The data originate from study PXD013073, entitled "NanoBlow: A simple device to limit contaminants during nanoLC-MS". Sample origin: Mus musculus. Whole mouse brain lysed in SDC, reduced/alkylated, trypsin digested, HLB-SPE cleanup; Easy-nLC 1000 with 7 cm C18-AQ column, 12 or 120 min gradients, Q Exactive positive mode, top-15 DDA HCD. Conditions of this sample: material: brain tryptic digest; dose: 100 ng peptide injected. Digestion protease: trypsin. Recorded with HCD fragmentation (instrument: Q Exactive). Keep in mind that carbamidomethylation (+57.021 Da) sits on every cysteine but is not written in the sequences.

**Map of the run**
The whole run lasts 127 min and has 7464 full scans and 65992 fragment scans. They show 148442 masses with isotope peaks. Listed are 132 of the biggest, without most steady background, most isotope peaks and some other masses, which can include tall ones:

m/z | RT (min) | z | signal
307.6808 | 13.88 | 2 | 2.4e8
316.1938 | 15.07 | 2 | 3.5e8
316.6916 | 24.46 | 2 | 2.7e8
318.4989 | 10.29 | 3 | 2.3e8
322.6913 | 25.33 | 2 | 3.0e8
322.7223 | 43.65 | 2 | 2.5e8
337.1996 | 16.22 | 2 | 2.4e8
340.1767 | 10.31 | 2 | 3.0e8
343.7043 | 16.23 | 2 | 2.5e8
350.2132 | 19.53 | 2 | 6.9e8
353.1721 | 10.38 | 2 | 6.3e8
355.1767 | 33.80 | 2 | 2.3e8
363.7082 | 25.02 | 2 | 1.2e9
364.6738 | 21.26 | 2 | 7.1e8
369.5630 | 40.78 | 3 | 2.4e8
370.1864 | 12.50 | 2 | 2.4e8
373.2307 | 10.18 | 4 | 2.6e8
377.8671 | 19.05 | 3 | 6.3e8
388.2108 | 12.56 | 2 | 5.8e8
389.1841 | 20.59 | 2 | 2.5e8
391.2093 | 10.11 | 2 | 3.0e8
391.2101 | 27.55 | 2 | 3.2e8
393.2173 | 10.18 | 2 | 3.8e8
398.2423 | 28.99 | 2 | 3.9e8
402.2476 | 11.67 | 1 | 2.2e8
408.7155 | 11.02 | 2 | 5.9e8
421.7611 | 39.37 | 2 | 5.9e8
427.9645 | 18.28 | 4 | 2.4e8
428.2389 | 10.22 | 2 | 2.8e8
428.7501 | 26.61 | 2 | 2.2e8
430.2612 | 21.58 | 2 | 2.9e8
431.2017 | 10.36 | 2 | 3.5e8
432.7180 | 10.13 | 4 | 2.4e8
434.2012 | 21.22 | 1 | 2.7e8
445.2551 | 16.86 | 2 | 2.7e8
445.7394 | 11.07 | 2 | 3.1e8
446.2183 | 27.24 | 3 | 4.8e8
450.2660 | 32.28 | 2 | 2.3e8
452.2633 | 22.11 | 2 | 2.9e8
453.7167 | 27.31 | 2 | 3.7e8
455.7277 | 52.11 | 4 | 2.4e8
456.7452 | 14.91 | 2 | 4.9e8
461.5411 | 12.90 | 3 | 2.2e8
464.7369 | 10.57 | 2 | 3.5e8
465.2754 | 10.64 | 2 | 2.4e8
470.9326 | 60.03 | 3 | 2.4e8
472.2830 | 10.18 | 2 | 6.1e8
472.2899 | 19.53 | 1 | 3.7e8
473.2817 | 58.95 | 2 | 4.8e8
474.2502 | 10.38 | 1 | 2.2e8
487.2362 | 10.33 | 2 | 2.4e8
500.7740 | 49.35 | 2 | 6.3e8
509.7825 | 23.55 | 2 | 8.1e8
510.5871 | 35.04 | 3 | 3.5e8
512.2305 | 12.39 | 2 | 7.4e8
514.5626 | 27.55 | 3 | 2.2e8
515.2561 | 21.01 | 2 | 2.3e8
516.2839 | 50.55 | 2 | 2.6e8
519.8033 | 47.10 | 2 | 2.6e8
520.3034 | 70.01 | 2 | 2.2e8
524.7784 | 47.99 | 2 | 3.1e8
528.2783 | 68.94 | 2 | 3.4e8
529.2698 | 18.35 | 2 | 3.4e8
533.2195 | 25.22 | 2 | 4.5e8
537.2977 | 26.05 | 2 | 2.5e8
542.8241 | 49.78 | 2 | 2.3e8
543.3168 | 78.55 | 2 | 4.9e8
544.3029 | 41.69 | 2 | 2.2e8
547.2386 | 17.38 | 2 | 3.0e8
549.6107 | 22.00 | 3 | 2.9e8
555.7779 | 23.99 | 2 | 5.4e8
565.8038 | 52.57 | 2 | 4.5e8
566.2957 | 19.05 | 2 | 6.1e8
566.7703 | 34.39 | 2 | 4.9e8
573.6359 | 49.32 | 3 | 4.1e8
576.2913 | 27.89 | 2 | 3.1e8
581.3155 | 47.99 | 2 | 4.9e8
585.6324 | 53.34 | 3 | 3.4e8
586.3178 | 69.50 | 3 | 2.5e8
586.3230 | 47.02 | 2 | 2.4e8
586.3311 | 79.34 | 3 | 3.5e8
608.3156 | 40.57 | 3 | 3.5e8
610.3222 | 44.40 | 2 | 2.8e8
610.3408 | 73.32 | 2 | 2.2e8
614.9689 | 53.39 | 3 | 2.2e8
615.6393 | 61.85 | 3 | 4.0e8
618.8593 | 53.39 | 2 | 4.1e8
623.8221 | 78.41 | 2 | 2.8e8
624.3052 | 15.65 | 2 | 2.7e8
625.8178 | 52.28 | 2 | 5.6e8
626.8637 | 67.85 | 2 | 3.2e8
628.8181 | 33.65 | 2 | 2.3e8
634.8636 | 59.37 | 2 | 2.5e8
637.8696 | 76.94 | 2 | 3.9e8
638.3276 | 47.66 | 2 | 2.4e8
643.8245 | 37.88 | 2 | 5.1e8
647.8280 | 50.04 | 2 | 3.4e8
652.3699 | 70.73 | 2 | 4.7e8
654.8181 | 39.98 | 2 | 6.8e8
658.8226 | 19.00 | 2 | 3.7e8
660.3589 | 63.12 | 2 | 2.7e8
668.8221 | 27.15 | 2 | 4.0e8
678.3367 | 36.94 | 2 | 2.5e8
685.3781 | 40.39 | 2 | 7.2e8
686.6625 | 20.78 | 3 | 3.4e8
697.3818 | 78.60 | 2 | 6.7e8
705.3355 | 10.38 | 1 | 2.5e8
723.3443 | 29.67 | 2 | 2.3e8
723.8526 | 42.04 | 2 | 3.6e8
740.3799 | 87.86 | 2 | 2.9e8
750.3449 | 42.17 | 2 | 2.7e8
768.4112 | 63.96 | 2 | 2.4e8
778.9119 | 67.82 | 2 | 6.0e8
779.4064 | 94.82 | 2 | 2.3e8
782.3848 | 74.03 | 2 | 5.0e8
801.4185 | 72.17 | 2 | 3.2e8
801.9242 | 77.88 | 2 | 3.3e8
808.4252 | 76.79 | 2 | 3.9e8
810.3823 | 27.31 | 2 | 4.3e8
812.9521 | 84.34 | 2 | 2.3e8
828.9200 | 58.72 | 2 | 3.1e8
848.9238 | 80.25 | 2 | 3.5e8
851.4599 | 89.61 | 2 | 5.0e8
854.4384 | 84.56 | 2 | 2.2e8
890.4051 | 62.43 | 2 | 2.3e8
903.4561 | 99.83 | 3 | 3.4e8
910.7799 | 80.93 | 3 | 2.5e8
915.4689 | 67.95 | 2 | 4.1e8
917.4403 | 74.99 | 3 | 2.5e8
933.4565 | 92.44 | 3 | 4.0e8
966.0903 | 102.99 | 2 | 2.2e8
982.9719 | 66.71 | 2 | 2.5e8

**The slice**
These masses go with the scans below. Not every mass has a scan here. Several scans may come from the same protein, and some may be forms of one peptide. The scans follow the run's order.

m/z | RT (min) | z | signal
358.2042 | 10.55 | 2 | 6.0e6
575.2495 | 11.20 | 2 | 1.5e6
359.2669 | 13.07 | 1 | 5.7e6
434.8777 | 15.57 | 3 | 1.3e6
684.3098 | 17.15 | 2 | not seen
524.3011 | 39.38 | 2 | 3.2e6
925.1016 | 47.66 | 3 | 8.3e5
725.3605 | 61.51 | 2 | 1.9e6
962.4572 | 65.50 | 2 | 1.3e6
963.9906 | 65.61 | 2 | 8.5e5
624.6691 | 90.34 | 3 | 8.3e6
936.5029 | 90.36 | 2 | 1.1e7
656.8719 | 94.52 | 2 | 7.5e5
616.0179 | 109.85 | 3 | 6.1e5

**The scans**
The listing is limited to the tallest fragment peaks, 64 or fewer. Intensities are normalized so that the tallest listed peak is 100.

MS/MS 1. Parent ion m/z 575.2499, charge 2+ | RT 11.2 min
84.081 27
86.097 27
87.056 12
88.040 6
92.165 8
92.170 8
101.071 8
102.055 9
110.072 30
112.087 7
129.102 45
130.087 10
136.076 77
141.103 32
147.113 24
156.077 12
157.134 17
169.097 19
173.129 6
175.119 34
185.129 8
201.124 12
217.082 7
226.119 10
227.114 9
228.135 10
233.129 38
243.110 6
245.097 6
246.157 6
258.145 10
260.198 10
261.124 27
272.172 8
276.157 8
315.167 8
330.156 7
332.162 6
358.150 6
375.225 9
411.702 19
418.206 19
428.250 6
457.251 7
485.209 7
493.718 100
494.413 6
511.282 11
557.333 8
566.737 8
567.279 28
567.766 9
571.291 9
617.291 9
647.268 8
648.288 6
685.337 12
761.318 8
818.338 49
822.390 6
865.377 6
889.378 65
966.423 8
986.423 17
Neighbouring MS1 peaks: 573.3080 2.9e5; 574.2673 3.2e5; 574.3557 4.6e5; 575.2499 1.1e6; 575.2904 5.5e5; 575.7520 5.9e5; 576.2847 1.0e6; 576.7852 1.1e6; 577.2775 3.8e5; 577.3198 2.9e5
Sequence: YPAGNNDNER
Estimated confidence: 0.99
Source protein: Neurexin-1 (Nrxn1, Q9CS84)
Interpreted peaks: {"imm. N": 87.056, "imm. D": 88.040, "imm. E": 102.055, "imm. R-NH3": 112.087, "imm. Y": 136.076, "internal-PA-CO": 141.103, "internal-PA": 169.097, "y1": 175.119, "internal-PAG": 226.119, "a2": 233.129, "internal-AGN": 243.110, "b2": 261.124, "b3": 332.162, "y3": 418.206, "y9(2+)": 493.718, "precursor-NH3(2+)": 566.737, "y6": 761.318, "y7": 818.338, "y8": 889.378, "y9": 986.423}

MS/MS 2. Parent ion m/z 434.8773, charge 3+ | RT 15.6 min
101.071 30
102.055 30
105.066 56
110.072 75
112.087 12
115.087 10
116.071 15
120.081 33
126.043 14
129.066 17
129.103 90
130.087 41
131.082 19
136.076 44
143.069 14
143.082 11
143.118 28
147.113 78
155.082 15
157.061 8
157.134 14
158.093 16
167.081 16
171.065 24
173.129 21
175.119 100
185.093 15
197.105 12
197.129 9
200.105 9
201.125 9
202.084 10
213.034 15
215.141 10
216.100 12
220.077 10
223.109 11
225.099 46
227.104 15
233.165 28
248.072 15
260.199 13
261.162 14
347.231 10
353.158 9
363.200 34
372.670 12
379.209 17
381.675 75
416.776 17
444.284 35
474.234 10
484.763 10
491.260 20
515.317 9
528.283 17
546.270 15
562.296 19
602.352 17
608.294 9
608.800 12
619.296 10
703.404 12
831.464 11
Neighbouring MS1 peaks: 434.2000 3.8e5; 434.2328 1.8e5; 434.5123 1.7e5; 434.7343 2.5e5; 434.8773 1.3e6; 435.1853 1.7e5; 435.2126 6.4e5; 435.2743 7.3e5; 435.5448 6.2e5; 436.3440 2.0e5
Sequence: SCSHQTSAPSLK
Estimated confidence: 0.99
Source protein: Ras-related GTP-binding protein C (Rragc, Q99K70)
Interpreted peaks: {"imm. Q": 101.071, "imm. H": 110.072, "y1-H2O": 129.103, "y1-NH3": 130.087, "y1": 147.113, "a2": 220.077, "b2": 248.072, "y2": 260.199, "y3": 347.231, "internal-SHQ": 353.158, "y4": 444.284, "y9(2+)": 484.763, "y5": 515.317, "y10(2+)": 528.283, "y6": 602.352, "y11(2+)": 608.294, "y11(2+) M+1": 608.800, "y7": 703.404, "y8": 831.464}

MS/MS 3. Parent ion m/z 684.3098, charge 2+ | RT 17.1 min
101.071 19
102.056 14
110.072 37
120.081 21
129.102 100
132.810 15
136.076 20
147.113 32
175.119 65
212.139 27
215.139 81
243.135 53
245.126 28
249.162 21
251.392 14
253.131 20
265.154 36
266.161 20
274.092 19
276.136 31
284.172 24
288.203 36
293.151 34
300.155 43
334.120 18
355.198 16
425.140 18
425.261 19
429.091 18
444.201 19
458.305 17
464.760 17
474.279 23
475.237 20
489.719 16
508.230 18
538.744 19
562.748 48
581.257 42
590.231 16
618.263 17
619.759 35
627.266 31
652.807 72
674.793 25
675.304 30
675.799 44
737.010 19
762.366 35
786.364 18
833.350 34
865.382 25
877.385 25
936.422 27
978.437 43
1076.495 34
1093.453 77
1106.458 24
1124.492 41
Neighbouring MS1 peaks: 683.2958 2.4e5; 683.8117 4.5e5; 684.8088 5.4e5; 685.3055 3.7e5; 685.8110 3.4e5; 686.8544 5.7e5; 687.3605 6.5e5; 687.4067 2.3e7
Sequence: LEGMAFHHCHK picked at isotope +1
Estimated confidence: 0.99
Source protein: Probable proton-coupled zinc antiporter SLC30A3 (Slc30a3, P97441)
Interpreted peaks: {"imm. E": 102.056, "imm. H": 110.072, "imm. F": 120.081, "y1-H2O": 129.102, "y1": 147.113, "a2": 215.139, "b2": 243.135, "y2-H2O": 266.161, "y2": 284.172, "b3": 300.155, "y3": 444.201, "y9(2+)": 562.748, "y4": 581.257, "y10-H2O(2+)": 618.263, "y10(2+)": 627.266, "precursor-H2O(2+)": 674.793, "precursor-NH3(2+)": 675.304, "precursor-NH3(2+) M+1": 675.799, "b7": 786.364, "y6": 865.382, "y7": 936.422, "y9": 1124.492}

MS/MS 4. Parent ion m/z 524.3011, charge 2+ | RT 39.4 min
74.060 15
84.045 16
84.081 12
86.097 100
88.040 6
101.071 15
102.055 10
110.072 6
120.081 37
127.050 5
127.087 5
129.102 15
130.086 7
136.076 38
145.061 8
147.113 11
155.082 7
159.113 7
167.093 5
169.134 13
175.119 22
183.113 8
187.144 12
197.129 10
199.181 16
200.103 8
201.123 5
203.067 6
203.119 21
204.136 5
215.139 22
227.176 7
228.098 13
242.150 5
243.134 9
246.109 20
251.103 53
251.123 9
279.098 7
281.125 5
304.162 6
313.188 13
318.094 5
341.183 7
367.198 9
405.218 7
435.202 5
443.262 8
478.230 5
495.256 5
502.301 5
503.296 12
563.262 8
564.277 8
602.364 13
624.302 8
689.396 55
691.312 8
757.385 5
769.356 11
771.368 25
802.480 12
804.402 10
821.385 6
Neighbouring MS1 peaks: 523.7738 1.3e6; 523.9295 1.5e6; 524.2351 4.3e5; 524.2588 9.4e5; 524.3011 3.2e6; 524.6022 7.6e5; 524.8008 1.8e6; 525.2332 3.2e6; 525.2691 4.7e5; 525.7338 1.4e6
Sequence: SGTISVNTLR
Estimated confidence: 0.90
Source protein: Neurexin-1 (Nrxn1, Q9CS84)
Interpreted peaks: {"imm. T": 74.060, "imm. L/I": 86.097, "b2-H2O": 127.050, "b2": 145.061, "y1": 175.119, "b3-H2O": 228.098, "b3": 246.109, "b4-H2O": 341.183, "y8-H2O(2+)": 443.262, "y4": 503.296, "y5": 602.364, "y6": 689.396, "y7": 802.480}
Looks chimeric with: DYFEQYGK [z=2] - y1 147.113, y2 204.136, b2 279.098, y3 367.198, y4 495.256, y5 624.302, y6 771.368

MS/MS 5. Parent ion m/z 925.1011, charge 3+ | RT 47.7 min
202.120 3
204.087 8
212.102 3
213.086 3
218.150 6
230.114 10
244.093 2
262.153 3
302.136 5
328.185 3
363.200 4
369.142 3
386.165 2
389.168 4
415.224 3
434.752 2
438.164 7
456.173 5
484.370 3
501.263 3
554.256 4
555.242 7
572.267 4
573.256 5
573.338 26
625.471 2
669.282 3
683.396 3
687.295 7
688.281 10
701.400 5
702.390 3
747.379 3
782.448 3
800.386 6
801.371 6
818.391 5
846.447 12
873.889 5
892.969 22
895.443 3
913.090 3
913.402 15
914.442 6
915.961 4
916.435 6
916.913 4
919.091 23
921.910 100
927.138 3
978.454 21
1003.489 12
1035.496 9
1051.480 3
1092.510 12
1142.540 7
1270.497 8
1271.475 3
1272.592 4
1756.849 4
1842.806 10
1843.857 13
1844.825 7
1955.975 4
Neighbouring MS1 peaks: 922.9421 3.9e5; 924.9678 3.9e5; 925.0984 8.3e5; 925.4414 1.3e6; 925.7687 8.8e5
Sequence: QTSSSVDIIPGSCNSSNNSHQPLTSR
Estimated confidence: 0.90
Source protein: Metabotropic glycine receptor (Gpr158, Q8C419)
Interpreted peaks: {"a2": 202.120, "b2-H2O": 212.102, "b2-NH3": 213.086, "b2": 230.114, "y2": 262.153, "internal-SVD": 302.136, "internal-VDI": 328.185, "y3": 363.200, "b4-H2O": 386.165, "internal-SSVD": 389.168, "b6-H2O": 572.267, "b6-NH3": 573.256, "y5": 573.338, "b7-H2O": 687.295, "b7-NH3": 688.281, "y6": 701.400, "b8-H2O": 800.386, "y14(2+)": 801.371, "b8": 818.391, "y17-NH3(2+)": 913.402, "b9-NH3": 914.442, "precursor-H2O(3+)": 919.091, "y17(2+)": 921.910, "y18(2+)": 978.454, "y20(2+)": 1092.510, "y24(2+)": 1272.592, "y17": 1842.806}

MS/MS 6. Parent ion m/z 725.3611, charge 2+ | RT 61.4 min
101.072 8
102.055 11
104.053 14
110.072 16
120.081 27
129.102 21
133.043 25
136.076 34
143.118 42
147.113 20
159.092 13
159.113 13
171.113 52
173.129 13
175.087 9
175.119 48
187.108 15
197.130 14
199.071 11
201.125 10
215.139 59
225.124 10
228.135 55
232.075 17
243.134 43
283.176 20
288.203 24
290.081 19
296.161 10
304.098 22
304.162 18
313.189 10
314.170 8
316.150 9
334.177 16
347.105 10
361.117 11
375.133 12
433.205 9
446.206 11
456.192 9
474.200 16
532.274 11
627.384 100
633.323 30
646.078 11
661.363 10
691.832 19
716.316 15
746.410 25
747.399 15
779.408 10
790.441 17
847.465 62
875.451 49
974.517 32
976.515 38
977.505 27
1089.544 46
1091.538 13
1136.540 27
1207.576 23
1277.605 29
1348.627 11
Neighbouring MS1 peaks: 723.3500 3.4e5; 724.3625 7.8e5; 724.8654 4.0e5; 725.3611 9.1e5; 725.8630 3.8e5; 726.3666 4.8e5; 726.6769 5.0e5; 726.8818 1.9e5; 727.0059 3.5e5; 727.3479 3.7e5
Sequence: ELACEGYPIELR
Estimated confidence: 0.99
Source protein: Adhesion G protein-coupled receptor L1 (Adgrl1, Q80TR1)
Interpreted peaks: {"a1": 102.055, "imm. C(cam)": 133.043, "imm. Y": 136.076, "y1": 175.119, "a2": 215.139, "b2-H2O": 225.124, "b2": 243.134, "y2": 288.203, "b3-H2O": 296.161, "b3": 314.170, "internal-CEG": 347.105, "internal-ACE": 361.117, "a4": 446.206, "b4-H2O": 456.192, "b4": 474.200, "y5": 627.384, "y6": 790.441, "y7": 847.465, "y8": 976.515, "y9": 1136.540, "y10": 1207.576}
Looks chimeric with: VAGMDVELTVEER [z=2] - b2 171.113, b3 228.135, y2 304.162, y3 433.205, y4 532.274, y5 633.323, y6 746.410, y7 875.451, y8 974.517, y9 1089.544, y11 1277.605

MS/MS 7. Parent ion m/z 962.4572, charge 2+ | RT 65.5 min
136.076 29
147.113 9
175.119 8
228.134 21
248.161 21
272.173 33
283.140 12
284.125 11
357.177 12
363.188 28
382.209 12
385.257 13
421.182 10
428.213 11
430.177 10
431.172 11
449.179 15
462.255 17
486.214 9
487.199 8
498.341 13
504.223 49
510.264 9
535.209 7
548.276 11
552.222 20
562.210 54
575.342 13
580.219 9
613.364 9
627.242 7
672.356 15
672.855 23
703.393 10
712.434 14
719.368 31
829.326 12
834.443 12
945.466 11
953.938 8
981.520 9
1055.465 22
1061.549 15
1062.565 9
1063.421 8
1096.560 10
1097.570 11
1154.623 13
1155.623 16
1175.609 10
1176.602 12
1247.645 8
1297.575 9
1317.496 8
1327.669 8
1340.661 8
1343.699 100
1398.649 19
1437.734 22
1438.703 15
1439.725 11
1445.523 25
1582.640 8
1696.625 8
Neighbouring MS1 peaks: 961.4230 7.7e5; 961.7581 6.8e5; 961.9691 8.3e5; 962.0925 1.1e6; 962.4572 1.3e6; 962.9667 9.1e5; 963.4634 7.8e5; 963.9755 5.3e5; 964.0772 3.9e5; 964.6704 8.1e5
Sequence: GGYGGGMPANVQMQLVDTK picked at isotope +1
Estimated confidence: 0.85
Source protein: CDC42 small effector protein 2 (Cdc42se2, Q8BGH7)
Interpreted peaks: {"imm. Y": 136.076, "y1": 147.113, "y2": 248.161, "internal-PAN": 283.140, "y3": 363.188, "internal-PANV": 382.209, "a6": 421.182, "b6-H2O": 431.172, "b6": 449.179, "y4": 462.255, "internal-PANVQ": 510.264, "a7": 552.222, "b7-H2O": 562.210, "y5": 575.342, "b7": 580.219, "y12(2+)": 672.356, "y12(2+) M+1": 672.855, "y6": 703.393, "y7": 834.443, "y8-NH3": 945.466, "y10": 1175.609, "y10 M+1": 1176.602, "y12": 1343.699}

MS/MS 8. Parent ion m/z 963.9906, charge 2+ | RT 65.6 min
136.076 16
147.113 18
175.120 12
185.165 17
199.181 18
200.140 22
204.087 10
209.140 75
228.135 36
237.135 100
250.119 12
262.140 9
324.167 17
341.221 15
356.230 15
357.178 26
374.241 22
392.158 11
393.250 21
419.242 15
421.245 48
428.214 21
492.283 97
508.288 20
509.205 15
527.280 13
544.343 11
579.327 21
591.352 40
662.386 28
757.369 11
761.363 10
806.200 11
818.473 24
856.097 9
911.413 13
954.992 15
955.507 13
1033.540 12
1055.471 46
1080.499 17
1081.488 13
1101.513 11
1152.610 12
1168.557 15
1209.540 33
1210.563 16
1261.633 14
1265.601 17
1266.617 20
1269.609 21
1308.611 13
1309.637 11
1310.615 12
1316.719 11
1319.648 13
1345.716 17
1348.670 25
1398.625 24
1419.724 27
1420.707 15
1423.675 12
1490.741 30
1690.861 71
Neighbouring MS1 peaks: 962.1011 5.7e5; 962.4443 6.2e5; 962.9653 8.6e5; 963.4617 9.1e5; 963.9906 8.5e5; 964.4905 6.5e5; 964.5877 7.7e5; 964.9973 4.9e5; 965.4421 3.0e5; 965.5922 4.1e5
Sequence: HVSIAASEVEQNPASFLK
Estimated confidence: 0.90
Source protein: Metabotropic glycine receptor (Gpr158, Q8C419)
Interpreted peaks: {"y1": 147.113, "a2": 209.140, "b2": 237.135, "b3": 324.167, "b4-H2O": 419.242, "b5": 508.288, "b6": 579.327, "y6": 662.386, "precursor-H2O(2+)": 954.992, "y9": 1033.540, "y11": 1261.633, "b12": 1265.601, "y12": 1348.670, "y13": 1419.724, "y14": 1490.741, "y16": 1690.861}
Looks chimeric with: NLEAVETLGSTSTICSDK [z=2] - b2 228.135, y2 262.140, b3 357.178, b4 428.214, y4 509.205, b5 527.280, b7 757.369, y8 911.413, y10 1055.471, y11 1168.557

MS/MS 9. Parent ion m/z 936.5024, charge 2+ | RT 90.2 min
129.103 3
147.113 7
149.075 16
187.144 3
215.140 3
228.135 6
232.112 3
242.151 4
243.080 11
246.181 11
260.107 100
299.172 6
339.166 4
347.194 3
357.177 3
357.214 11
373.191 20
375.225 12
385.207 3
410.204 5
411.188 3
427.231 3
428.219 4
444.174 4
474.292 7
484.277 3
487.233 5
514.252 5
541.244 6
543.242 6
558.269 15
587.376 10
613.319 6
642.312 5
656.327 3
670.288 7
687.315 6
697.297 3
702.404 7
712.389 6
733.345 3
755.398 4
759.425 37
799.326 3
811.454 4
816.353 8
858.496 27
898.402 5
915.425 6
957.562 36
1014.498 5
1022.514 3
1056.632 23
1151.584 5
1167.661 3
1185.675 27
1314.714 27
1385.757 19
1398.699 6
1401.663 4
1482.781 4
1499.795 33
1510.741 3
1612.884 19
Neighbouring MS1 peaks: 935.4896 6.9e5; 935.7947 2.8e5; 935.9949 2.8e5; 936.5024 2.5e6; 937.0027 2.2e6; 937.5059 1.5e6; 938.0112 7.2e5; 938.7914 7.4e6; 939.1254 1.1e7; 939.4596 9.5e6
Sequence: MQINAEEVVVGDLVEVK
Estimated confidence: 0.99
Source protein: Sodium/potassium-transporting ATPase subunit alpha-2 (Atp1a2, Q6PIE5)
Interpreted peaks: {"y1-H2O": 129.103, "y1": 147.113, "internal-IN": 228.135, "a2": 232.112, "internal-QI": 242.151, "b2-NH3": 243.080, "y2": 246.181, "b2": 260.107, "internal-INA": 299.172, "y3-H2O": 357.214, "b3": 373.191, "y3": 375.225, "internal-VGDL": 385.207, "internal-QINA": 427.231, "internal-NAEE": 444.174, "y4": 474.292, "b4": 487.233, "b5-NH3": 541.244, "b5": 558.269, "y5": 587.376, "b6-NH3": 670.288, "b6": 687.315, "y6": 702.404, "y7": 759.425, "b7-NH3": 799.326, "b7": 816.353, "y8": 858.496, "b8-NH3": 898.402, "b8": 915.425, "y9": 957.562, "b9": 1014.498, "y10": 1056.632, "y11-H2O": 1167.661, "y11": 1185.675, "y12": 1314.714, "y13": 1385.757, "b13": 1398.699, "y14-NH3": 1482.781, "y14": 1499.795, "y15": 1612.884}

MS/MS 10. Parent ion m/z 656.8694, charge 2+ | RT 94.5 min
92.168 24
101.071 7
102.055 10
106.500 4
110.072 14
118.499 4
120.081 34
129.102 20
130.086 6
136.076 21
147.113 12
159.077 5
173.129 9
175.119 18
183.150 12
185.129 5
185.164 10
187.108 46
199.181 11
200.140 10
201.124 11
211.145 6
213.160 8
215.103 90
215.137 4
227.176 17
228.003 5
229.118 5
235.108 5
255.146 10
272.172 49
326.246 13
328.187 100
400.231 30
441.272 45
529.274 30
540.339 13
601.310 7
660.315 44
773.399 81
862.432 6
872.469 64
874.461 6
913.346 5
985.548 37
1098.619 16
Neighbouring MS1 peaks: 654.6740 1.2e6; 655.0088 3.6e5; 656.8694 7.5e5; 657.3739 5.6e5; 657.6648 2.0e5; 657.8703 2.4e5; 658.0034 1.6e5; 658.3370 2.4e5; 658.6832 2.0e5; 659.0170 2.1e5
Sequence: DVLLVLMEGAPR
Estimated confidence: 0.99
Source protein: Probable proton-coupled zinc antiporter SLC30A3 (Slc30a3, P97441)
Interpreted peaks: {"imm. E": 102.055, "y1": 175.119, "internal-VL-CO": 185.164, "a2": 187.108, "internal-LL-CO": 199.181, "internal-VL": 213.160, "b2": 215.103, "internal-LL": 227.176, "y2-NH3": 255.146, "y2": 272.172, "internal-VLL": 326.246, "b3": 328.187, "y4": 400.231, "b4": 441.272, "y5": 529.274, "b5": 540.339, "y6": 660.315, "y7": 773.399, "y8": 872.469, "y9": 985.548}

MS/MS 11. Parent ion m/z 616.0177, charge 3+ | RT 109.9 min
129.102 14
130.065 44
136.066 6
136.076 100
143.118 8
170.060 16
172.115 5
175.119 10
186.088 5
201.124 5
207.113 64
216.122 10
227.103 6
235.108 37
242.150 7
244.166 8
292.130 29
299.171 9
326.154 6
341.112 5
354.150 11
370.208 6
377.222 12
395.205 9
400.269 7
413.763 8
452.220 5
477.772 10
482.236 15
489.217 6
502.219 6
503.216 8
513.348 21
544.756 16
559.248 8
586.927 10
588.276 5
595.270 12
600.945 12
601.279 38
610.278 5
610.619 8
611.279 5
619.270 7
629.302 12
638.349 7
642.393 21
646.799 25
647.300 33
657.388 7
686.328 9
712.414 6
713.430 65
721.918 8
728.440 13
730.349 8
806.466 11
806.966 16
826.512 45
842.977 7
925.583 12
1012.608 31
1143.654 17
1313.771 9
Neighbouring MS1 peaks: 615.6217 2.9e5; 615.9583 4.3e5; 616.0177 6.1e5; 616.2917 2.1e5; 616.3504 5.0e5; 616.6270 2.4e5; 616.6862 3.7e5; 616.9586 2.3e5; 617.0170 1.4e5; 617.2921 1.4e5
Sequence: YAGLQGLMSVLAEIRPK
Estimated confidence: 0.99
Source protein: Glycogen debranching enzyme (Agl, F8VPN4)
Interpreted peaks: {"y1-H2O": 129.102, "imm. Y": 136.076, "internal-QG": 186.088, "a2": 207.113, "b2": 235.108, "internal-LQ": 242.150, "y2": 244.166, "b3": 292.130, "internal-GLQ": 299.171, "internal-AGLQ": 370.208, "y3": 400.269, "y7(2+)": 413.763, "y4": 513.348, "y5": 642.393, "y12(2+)": 657.388, "y13-H2O(2+)": 712.414, "y6": 713.430, "y15(2+)": 806.466, "y15(2+) M+1": 806.966, "y7": 826.512, "y8": 925.583, "y9": 1012.608, "y10": 1143.654, "y12": 1313.771}

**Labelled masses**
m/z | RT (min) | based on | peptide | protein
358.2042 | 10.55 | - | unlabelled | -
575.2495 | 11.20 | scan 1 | YPAGNNDNER | Nrxn1
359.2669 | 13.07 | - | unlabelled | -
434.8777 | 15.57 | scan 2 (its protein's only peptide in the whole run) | SCSHQTSAPSLK | Rragc (rests on one peptide)
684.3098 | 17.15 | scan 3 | LEGMAFHHCHK picked at isotope +1 | Slc30a3
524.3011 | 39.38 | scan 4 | SGTISVNTLR | Nrxn1
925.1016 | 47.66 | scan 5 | QTSSSVDIIPGSCNSSNNSHQPLTSR | Gpr158
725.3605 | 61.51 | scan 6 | ELACEGYPIELR | Adgrl1
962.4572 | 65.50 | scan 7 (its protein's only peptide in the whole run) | GGYGGGMPANVQMQLVDTK picked at isotope +1 | Cdc42se2 (rests on one peptide)
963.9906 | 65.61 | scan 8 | HVSIAASEVEQNPASFLK | Gpr158
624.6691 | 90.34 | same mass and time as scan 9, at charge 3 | MQINAEEVVVGDLVEVK | Atp1a2
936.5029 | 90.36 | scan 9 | MQINAEEVVVGDLVEVK | Atp1a2
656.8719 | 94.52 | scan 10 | DVLLVLMEGAPR | Slc30a3
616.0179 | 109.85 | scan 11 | YAGLQGLMSVLAEIRPK | Agl

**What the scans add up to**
- Scans 1 and 4: 2 peptides of Neurexin-1 (Nrxn1, Q9CS84). These scans cover residues 593-602 and 1244-1253 of its 1514 residues.
- Scans 3 and 10: 2 peptides of Probable proton-coupled zinc antiporter SLC30A3 (Slc30a3, P97441). These scans cover residues 47-57 and 287-298 of its 388 residues.
- Scans 5 and 8: 2 peptides of Metabotropic glycine receptor (Gpr158, Q8C419). These scans cover residues 1022-1039 and 1137-1162 of its 1200 residues.